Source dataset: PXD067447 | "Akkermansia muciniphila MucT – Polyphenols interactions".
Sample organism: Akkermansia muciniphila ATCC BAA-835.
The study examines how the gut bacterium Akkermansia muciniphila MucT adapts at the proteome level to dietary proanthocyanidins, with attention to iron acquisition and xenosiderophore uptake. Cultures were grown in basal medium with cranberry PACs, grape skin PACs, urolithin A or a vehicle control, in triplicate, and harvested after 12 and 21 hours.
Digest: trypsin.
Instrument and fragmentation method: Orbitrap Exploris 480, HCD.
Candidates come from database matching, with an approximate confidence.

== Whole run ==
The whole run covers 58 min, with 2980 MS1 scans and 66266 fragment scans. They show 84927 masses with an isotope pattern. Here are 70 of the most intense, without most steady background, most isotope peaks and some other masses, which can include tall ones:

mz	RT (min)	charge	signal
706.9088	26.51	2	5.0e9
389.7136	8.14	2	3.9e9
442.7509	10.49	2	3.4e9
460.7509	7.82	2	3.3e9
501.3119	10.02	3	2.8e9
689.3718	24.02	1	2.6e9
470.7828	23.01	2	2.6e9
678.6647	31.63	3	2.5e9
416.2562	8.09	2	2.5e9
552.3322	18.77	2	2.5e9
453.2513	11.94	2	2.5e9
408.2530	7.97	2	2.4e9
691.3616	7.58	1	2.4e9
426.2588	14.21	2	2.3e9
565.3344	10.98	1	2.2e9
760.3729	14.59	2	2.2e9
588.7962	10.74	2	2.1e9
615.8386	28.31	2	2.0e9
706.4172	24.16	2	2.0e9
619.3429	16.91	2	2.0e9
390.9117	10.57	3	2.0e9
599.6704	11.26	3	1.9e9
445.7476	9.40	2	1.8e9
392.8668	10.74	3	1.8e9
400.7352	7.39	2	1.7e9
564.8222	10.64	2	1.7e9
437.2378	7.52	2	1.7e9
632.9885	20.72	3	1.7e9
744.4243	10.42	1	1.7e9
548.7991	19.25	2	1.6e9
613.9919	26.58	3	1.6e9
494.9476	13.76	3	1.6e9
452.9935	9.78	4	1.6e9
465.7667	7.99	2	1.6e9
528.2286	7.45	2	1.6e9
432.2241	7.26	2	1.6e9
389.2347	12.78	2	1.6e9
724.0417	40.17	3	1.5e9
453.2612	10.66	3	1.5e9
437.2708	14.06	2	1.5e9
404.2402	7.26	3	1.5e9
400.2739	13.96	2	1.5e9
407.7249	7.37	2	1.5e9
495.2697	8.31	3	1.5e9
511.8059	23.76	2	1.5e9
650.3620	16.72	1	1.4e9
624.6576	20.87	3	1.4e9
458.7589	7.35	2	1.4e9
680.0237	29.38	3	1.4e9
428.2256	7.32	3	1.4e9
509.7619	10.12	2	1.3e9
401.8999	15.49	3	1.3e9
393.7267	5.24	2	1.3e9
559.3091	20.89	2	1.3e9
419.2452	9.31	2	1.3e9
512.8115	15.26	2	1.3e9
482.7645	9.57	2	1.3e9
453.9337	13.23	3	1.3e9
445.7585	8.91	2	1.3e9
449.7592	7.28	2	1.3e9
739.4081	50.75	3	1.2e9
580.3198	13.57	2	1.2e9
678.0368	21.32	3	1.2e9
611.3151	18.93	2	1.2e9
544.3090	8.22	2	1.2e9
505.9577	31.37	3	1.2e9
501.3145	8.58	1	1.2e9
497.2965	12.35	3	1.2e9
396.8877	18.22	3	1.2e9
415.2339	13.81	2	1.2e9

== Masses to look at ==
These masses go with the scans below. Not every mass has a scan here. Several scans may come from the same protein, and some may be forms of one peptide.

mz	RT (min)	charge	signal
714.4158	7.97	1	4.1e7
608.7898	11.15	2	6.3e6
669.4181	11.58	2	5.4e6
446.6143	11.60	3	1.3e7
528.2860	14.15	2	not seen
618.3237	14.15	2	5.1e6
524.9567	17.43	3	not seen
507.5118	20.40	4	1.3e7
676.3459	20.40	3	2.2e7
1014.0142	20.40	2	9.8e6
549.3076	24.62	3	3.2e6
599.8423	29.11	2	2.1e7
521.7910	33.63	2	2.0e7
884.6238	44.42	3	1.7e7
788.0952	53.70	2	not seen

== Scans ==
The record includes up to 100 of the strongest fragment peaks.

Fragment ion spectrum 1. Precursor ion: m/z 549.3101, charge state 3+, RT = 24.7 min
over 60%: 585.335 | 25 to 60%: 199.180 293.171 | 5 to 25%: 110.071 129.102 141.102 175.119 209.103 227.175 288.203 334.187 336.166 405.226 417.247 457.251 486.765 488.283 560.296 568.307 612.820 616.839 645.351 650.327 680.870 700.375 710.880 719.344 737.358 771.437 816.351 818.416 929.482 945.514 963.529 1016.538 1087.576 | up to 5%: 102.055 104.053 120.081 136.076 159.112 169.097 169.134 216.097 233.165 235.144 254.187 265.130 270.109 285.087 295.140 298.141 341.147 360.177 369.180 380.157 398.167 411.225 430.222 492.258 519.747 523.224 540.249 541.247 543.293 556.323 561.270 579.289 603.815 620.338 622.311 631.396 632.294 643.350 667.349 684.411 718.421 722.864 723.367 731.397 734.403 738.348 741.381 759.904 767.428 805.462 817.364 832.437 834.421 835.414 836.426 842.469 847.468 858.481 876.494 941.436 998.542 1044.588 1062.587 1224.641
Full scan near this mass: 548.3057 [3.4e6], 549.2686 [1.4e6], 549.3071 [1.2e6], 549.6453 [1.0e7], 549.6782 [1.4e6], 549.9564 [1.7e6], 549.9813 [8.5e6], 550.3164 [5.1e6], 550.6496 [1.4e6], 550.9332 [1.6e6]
Assignment: TNKYLINVGSVGQPR
Certainty: 90%
Matched peaks:
136.076: immonium Y
175.119: y1
216.097: b2
457.251: y4
556.323: y5
620.338: b5
643.350: y6
700.375: y7
847.468: b7

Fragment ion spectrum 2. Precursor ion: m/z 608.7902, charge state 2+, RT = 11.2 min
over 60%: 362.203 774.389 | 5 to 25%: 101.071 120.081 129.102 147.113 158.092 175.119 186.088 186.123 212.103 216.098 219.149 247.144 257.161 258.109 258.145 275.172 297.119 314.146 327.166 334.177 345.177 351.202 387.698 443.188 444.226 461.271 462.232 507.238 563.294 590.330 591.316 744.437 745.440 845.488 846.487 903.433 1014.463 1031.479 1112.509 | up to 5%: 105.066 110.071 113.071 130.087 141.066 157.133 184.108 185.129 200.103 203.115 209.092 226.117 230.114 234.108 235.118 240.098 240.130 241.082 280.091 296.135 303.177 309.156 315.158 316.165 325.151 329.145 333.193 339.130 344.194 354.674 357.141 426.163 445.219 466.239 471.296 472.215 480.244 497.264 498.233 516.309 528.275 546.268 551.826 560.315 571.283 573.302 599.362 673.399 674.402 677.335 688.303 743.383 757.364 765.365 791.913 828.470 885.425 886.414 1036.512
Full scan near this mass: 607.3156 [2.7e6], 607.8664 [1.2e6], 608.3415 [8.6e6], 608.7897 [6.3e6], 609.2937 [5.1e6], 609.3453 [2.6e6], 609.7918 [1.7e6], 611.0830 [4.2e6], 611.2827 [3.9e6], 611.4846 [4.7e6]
Assignment: NAQEPNPYQR
Certainty: 99%
Matched peaks:
101.071: immonium Q
158.092: a2
175.119: y1
186.088: b2
296.135: b3-H2O
297.119: b3-NH3
303.177: y2
309.156: int. PNP
314.146: b3
329.145: int. AQE
387.698: y6^2
426.163: b4-NH3
443.188: b4
466.239: y3
507.238: y8-H2O^2
546.268: y4-NH3
563.294: y4
677.335: y5
757.364: y6-NH3
774.389: y6
885.425: y7-H2O
886.414: y7-NH3
903.433: y7
1014.463: y8-NH3
Looks chimeric with: LAGKTAIVTGAGR, 2+, precursor 607.86. Ions: b2 185.129, b5 471.296, y6 560.315, y7 673.399, y8 744.437, y9 845.488

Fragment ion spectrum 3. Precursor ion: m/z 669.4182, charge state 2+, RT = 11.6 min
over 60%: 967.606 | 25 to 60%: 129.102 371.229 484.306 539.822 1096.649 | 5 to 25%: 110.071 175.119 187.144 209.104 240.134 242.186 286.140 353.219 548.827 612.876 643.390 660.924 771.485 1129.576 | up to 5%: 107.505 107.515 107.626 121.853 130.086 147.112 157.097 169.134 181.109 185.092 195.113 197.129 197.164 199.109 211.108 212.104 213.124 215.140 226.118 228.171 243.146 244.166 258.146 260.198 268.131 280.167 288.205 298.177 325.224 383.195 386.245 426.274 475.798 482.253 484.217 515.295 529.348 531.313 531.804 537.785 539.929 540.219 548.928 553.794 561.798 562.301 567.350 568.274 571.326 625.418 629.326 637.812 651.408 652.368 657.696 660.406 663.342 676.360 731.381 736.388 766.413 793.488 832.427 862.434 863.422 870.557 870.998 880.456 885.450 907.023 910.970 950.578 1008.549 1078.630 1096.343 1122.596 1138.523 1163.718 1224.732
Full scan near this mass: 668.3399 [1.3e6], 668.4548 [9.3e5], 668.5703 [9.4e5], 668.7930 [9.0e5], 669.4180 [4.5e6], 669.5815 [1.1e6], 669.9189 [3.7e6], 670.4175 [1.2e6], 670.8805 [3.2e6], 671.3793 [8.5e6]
Assignment: IKEPVKNQIIR
Certainty: 99%
Matched peaks:
169.134: int. PV-CO
175.119: y1
197.129: int. PV
228.171: int. VK
240.134: int. KE-H2O
242.186: b2
243.146: int. KN
258.146: int. KE
288.205: y2
325.224: int. PVK
353.219: b3-H2O
371.229: b3
386.245: y6^2
475.798: y8-NH3^2
484.306: y8^2
529.348: y4
539.822: y9-H2O^2
548.827: y9^2
567.350: b5
612.876: y10^2
643.390: y5
771.485: y6
870.557: y7
950.578: y8-NH3
967.606: y8
1078.630: y9-H2O
1096.649: y9
1163.718: b10
Looks chimeric with: TINKNGAYNTLK, 2+, precursor 668.87. Ions: y1 147.112, b2 215.140, y2 260.198, y7 766.413, y8 880.456, y9 1008.549, y10 1122.596

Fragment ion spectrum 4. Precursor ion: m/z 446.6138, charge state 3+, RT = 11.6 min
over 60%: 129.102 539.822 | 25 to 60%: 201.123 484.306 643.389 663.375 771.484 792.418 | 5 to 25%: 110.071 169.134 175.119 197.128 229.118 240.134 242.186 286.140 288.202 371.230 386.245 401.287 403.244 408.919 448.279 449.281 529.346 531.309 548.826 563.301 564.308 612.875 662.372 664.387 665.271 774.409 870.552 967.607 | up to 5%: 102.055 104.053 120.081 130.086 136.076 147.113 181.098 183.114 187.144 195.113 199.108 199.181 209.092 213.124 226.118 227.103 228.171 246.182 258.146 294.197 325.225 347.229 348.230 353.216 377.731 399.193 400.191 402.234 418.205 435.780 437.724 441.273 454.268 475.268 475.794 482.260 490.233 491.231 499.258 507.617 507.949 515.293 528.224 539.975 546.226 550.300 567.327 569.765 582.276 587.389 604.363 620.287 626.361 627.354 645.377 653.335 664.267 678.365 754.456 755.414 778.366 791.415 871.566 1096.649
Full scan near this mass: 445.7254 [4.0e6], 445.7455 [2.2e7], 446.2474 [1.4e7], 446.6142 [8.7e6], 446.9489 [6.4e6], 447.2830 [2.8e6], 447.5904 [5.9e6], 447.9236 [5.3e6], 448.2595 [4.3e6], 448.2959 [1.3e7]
The same neutral mass as scan 3, in a different charge state and at about the same time. Recurring here: scan 3's y6, y6^2, y7, y8, y8^2, y9, y9^2 and y10^2.
Assignment: IKEPVKNQIIR
Certainty: 99%
Matched peaks:
102.055: immonium E
169.134: int. PV-CO
175.119: y1
197.128: int. PV
199.108: int. EP-CO
209.092: int. EP-H2O
227.103: int. EP
228.171: int. VK
240.134: int. KE-H2O
242.186: b2
258.146: int. KE
288.202: y2
325.225: int. PVK
348.230: b6^2
353.216: b3-H2O
371.230: b3
377.731: y6-NH3^2
386.245: y6^2
401.287: y3
408.919: y10^3
435.780: y7^2
454.268: int. KEPV
475.794: y8-NH3^2
484.306: y8^2
529.346: y4
539.822: y9-H2O^2
548.826: y9^2
567.327: int. PVKNQ
604.363: y10-NH3^2
612.875: y10^2
626.361: y5-NH3
643.389: y5
754.456: y6-NH3
771.484: y6
870.552: y7
967.607: y8
1096.649: y9
Looks chimeric with: VEVDTTVK, 2+, precursor 445.75. Ions: y1 147.113, b2 229.118, y2 246.182, y3 347.229, y4 448.279, y5 563.301, y6 662.372, y7 791.415

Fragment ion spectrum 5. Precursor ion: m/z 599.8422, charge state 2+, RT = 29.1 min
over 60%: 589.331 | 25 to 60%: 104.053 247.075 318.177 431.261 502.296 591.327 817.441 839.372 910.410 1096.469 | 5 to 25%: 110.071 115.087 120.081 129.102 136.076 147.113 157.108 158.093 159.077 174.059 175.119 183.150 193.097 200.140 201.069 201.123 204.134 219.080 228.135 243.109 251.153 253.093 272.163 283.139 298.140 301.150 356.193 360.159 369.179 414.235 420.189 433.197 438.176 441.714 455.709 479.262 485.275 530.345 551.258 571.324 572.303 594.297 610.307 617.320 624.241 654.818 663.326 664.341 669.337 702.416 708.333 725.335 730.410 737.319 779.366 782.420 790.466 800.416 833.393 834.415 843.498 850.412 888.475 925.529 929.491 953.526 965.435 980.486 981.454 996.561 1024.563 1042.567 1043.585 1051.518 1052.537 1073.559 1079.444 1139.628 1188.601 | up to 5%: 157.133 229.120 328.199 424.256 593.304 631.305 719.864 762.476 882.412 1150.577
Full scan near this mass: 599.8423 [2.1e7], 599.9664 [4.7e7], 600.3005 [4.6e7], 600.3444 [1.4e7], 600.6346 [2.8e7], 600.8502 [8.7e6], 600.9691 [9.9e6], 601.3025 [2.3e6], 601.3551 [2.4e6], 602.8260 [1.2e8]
Assignment: RLFLPYYAR
Certainty: 99%
Matched peaks:
120.081: immonium F
136.076: immonium Y
157.108: y1-H2O
158.093: y1-NH3
175.119: y1
530.345: b4
591.327: parent-NH3^2
669.337: y5
782.420: y6
790.466: b6
925.529: a7
929.491: y7
953.526: b7
996.561: a8
1024.563: b8
1042.567: y8
Looks chimeric with: MDIIHDNAADLSALNGK, 3+, precursor 599.97. Ions: y1 147.113, y2 204.134, b2 247.075, y3 318.177, b3 360.159, y4 431.261, y5 502.296, y6 589.331, b5 610.307, y7 702.416, y8 817.441, b7 839.372, y9 888.475, b8 910.410, b9 981.454, y11 1073.559, b10 1096.469

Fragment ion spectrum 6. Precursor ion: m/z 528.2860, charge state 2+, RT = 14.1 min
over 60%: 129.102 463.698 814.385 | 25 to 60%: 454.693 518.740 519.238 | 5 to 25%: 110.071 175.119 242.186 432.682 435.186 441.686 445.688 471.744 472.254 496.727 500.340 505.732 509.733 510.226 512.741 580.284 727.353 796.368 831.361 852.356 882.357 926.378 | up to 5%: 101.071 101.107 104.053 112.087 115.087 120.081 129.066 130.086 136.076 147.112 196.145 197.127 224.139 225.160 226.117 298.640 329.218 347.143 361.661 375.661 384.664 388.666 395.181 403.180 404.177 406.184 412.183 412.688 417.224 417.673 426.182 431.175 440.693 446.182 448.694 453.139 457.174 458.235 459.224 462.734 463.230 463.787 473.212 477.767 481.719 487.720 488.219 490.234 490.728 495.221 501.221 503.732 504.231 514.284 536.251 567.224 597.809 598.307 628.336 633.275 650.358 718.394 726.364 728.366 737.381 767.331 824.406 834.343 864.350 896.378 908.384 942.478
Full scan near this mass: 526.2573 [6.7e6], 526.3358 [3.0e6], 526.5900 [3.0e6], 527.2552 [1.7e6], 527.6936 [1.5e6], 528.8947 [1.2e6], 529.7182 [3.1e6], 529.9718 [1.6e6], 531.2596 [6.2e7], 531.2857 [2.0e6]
Assignment: LKSFYNGAR
Certainty: 99%
Matched peaks:
101.107: immonium K
112.087: immonium R-NH3
120.081: immonium F
136.076: immonium Y
175.119: y1
225.160: b2-NH3
242.186: b2
329.218: b3
417.224: y4
462.734: y8-H2O^2
463.230: y8-NH3^2
471.744: y8^2
580.284: y5
727.353: y6
796.368: y7-H2O
814.385: y7
942.478: y8

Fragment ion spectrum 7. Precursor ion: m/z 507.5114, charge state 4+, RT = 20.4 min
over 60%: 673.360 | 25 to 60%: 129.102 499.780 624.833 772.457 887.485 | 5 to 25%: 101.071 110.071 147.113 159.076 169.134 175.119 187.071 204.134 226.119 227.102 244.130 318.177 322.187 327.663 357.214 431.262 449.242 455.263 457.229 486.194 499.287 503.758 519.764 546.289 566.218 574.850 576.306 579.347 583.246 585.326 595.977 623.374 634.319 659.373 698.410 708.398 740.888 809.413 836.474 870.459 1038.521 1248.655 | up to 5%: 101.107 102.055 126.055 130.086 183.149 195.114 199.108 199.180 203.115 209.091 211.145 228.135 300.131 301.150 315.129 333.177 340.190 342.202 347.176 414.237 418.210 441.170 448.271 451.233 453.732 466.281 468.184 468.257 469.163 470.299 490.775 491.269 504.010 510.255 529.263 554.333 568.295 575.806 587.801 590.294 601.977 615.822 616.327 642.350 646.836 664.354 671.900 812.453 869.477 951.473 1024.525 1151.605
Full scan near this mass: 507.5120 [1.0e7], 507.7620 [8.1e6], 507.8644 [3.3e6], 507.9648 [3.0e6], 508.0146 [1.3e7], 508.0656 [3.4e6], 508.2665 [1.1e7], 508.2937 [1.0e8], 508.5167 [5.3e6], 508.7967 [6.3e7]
Assignment: DAQGNPVPPLSDKEKEFR
Certainty: 99%
Matched peaks:
101.071: immonium Q
101.107: immonium K
102.055: immonium E
159.076: a2
175.119: y1
187.071: b2
226.119: y3^2
300.131: int. QGN
315.129: b3
322.187: y2
449.242: y11^3
451.233: y3
468.184: b5-H2O
469.163: b5-NH3
486.194: b5
510.255: int. PPLSD
519.764: y8^2
566.218: b6-NH3
576.306: y9^2
583.246: b6
615.822: y10-H2O^2
616.327: y10-H2O^2 isotope
624.833: y10^2
664.354: y11-H2O^2
673.360: y11^2
1038.521: y8
1151.605: y9
1248.655: y10
Looks chimeric with: KDLLDINGK, 2+, precursor 508.29. Ions: y1 147.113, y2 204.134, b2 244.130, y3 318.177, b3 357.214, y4 431.262, b4 470.299, y5 546.289, b5 585.326, y6 659.373, b6 698.410, y7 772.457, b7 812.453, b8 869.477, y8 887.485

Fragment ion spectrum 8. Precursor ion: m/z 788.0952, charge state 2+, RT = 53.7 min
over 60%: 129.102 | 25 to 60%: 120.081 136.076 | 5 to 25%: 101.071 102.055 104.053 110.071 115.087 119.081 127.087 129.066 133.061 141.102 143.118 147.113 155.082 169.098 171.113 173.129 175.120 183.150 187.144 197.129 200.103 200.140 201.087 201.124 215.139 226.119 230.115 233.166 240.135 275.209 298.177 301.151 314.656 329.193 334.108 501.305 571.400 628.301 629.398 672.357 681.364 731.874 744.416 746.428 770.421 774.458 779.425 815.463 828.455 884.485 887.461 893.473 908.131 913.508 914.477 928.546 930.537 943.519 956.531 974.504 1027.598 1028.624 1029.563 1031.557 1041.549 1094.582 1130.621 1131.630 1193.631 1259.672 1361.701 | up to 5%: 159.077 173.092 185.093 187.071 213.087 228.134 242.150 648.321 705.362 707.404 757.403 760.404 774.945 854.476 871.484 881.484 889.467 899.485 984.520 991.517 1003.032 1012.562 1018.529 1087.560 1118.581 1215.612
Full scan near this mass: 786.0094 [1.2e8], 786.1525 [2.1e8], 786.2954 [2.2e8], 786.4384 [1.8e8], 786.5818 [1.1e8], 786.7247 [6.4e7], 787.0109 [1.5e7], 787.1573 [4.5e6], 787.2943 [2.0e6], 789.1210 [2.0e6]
Assignment: unknown

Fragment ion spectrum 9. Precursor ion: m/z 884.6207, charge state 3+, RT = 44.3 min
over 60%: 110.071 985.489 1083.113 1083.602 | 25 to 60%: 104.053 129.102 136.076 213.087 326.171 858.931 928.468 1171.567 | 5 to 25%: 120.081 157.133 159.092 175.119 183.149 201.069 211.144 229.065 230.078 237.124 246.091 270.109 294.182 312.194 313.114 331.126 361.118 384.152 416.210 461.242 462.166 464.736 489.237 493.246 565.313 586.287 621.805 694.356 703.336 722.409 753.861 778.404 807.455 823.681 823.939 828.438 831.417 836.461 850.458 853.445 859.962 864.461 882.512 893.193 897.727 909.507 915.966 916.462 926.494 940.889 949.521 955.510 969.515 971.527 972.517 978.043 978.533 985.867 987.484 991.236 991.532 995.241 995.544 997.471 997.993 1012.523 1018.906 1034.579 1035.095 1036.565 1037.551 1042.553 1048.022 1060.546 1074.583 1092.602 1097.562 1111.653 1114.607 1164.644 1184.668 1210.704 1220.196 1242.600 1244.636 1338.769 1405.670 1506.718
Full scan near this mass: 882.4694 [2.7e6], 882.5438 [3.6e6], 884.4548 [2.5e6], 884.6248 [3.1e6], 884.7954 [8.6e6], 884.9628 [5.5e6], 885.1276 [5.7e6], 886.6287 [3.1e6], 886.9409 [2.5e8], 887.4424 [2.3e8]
Assignment: no reliable match

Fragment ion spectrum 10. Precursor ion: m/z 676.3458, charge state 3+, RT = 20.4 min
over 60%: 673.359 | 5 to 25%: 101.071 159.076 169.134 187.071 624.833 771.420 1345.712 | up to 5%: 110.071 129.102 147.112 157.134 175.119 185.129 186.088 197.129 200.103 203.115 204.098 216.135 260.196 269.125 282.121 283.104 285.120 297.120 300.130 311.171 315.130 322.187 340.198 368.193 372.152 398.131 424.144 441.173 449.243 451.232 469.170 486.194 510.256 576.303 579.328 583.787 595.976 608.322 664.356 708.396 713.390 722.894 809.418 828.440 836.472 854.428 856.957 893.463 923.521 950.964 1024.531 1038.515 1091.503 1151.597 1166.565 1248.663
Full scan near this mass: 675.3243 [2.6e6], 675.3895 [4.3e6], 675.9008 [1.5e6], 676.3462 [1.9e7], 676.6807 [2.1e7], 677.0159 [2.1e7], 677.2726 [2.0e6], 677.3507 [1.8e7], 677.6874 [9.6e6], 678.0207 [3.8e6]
Same neutral mass as scan 7, in a different charge state and at about the same time. Shared peaks include scan 7's y2, y3, y8, y9, y9^2, y10, y10^2 and y11^2.
Assignment: DAQGNPVPPLSDKEKEFR
Certainty: 99%
Matched peaks:
101.071: immonium Q
159.076: a2
169.134: int. PV-CO
175.119: y1
186.088: int. QG
187.071: b2
197.129: int. PV
200.103: int. AQ
269.125: int. GNP
297.120: b3-H2O
300.130: int. QGN
311.171: int. NPV
315.130: b3
322.187: y2
368.193: int. GNPV
372.152: b4
451.232: y3
469.170: b5-NH3
486.194: b5
510.256: int. PPLSD
576.303: y9^2
579.328: y4
624.833: y10^2
664.356: y11-H2O^2
673.359: y11^2
722.894: y12^2
771.420: y13^2
828.440: y14^2
836.472: y6
856.957: y15^2
1038.515: y8
1151.597: y9
1248.663: y10
1345.712: y11

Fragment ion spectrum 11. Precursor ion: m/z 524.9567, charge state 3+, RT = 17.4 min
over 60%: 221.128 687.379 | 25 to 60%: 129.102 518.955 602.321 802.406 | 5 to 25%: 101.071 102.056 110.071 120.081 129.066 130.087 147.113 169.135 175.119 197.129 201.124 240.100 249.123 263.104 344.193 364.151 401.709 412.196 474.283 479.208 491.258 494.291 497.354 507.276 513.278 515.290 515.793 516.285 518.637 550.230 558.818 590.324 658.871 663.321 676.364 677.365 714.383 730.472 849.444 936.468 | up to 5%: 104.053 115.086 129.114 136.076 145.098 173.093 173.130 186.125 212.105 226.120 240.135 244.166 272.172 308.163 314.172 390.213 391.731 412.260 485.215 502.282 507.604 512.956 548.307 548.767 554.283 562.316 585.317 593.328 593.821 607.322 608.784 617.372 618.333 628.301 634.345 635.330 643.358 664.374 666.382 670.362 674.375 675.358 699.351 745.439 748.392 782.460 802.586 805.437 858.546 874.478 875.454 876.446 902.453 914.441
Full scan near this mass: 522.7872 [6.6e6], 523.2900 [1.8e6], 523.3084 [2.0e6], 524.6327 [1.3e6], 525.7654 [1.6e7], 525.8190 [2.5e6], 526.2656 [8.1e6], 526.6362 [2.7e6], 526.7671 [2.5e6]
Assignment: QQLSEEQKKWLR
Certainty: 99%
Matched peaks:
101.071: a1
102.056: immonium E
129.114: immonium R
175.119: y1
240.100: b2-NH3
474.283: y3
494.291: y7^2
518.955: parent-H2O^3
558.818: y8^2
593.328: y9-H2O^2
593.821: y9-NH3^2
602.321: y9^2
658.871: y10^2
714.383: y11-NH3^2
730.472: y5
Looks chimeric with: TFDPVTTNR, 2+, precursor 525.77. Ions: b2 249.123, b3 364.151, y3 390.213, y4 491.258, y5 590.324, y6 687.379, y7 802.406

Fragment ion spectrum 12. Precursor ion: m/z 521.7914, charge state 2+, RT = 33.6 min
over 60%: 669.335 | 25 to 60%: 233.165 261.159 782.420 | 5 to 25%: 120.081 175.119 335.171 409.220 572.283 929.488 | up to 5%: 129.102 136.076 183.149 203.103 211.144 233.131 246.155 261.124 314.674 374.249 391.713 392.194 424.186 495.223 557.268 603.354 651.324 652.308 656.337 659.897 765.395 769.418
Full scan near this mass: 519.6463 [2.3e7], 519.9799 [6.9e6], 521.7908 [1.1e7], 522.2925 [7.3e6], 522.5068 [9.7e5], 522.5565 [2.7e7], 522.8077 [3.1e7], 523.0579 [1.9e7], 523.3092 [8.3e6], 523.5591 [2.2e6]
Relative to scan 5, the neutral mass is about 156.10 Da lighter. Recurring here: that scan's y1, y5, y6 and y7.
Assignment: LFLPYYAR
Certainty: 99%
Matched peaks:
120.081: immonium F
136.076: immonium Y
175.119: y1
183.149: int. LP-CO
211.144: int. LP
233.131: int. PY-CO
233.165: a2
246.155: y2
261.124: int. PY
261.159: b2
335.171: y5^2
391.713: y6^2
392.194: y3-NH3
409.220: y3
424.186: int. PYY
495.223: int. PYYA
572.283: y4
652.308: y5-NH3
669.335: y5
765.395: y6-NH3
782.420: y6
929.488: y7

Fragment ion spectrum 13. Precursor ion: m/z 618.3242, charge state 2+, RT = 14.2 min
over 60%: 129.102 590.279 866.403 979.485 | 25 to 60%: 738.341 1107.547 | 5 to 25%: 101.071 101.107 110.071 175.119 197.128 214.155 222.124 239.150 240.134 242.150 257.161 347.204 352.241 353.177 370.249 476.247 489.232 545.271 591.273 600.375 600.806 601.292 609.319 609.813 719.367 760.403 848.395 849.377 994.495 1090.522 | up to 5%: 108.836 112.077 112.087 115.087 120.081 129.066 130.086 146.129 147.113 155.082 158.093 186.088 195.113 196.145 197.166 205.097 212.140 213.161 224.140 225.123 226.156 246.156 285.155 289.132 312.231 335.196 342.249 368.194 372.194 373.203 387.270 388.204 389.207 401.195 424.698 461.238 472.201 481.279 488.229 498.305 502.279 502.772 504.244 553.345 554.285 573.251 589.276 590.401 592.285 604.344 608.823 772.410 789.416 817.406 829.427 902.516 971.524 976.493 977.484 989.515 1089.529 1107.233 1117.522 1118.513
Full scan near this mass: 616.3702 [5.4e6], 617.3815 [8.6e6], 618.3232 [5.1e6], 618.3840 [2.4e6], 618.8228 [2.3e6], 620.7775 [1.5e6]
Assignment: unknown

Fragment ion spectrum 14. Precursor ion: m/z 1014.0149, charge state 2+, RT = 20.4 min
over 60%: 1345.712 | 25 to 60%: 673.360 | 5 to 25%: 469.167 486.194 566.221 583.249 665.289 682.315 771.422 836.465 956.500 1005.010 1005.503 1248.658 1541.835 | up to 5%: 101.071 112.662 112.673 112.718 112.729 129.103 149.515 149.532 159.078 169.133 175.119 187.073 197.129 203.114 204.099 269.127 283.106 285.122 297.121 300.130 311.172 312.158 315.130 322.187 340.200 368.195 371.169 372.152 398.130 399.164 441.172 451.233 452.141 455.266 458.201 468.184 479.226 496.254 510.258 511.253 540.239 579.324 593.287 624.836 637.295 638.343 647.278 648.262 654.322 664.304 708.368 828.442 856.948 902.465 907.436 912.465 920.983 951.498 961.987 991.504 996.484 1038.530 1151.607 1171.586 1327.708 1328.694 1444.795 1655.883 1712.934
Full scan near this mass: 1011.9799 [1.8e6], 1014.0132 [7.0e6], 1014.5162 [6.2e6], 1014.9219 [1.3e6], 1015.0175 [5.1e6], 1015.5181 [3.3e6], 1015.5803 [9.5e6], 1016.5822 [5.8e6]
Same neutral mass as scan 10, at another charge and at about the same time. Recurring here: that scan's y9, y10, y10^2, y11, y11^2, y13^2, y14^2 and y15^2.
Assignment: DAQGNPVPPLSDKEKEFR
Certainty: 99%
Matched peaks:
101.071: immonium Q
159.078: a2
169.133: int. PV-CO
175.119: y1
187.073: b2
197.129: int. PV
269.127: int. GNP
297.121: b3-H2O
300.130: int. QGN
311.172: int. NPV
315.130: b3
322.187: y2
368.195: int. GNPV
371.169: int. AQGN
372.152: b4
451.233: y3
458.201: a5
468.184: b5-H2O
469.167: b5-NH3
486.194: b5
510.258: int. PPLSD
566.221: b6-NH3
579.324: y4
583.249: b6
624.836: y10^2
654.322: a7
664.304: b7-H2O
665.289: b7-NH3
673.360: y11^2
682.315: b7
708.368: y5
771.422: y13^2
828.442: y14^2
836.465: y6
856.948: y15^2
912.465: y16-NH3^2
920.983: y16^2
951.498: y7
956.500: y17^2
1005.010: parent-H2O^2
1005.503: parent-NH3^2
1038.530: y8
1151.607: y9
1248.658: y10
1327.708: y11-H2O
1328.694: y11-NH3
1345.712: y11
1444.795: y12
1541.835: y13
1655.883: y14

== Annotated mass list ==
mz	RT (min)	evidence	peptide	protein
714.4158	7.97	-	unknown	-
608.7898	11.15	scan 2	NAQEPNPYQR	Uncharacterized protein (B2ULG4)
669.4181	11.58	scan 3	IKEPVKNQIIR	Uncharacterized protein (B2ULG4)
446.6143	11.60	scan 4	IKEPVKNQIIR	Uncharacterized protein (B2ULG4)
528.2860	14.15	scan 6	LKSFYNGAR	Uncharacterized protein (B2ULG4)
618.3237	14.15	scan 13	unknown	-
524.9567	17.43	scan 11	QQLSEEQKKWLR	Metallophosphoesterase (B2UN59)
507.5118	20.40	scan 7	DAQGNPVPPLSDKEKEFR	Uncharacterized protein (B2ULG4)
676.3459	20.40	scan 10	DAQGNPVPPLSDKEKEFR	Uncharacterized protein (B2ULG4)
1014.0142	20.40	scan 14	DAQGNPVPPLSDKEKEFR	Uncharacterized protein (B2ULG4)
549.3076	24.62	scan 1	TNKYLINVGSVGQPR	Metallophosphoesterase (B2UN59)
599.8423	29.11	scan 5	RLFLPYYAR	Uncharacterized protein (B2ULG4)
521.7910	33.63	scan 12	LFLPYYAR	Uncharacterized protein (B2ULG4)
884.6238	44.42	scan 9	unknown	-
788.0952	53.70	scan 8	unknown	-

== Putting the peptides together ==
- Scans 1 and 11: 2 peptides of Metallophosphoesterase (Amuc_1856, B2UN59). These scans cover residues 97-108 and 187-201 of its 252 residues.
- Scans 2, 3, 4, 5, 6, 7, 10, 12 and 14: 6 peptides of Uncharacterized protein (Amuc_1530, B2ULG4). These scans cover residues 56-64, 142-161 and 168-195 of its 305 residues.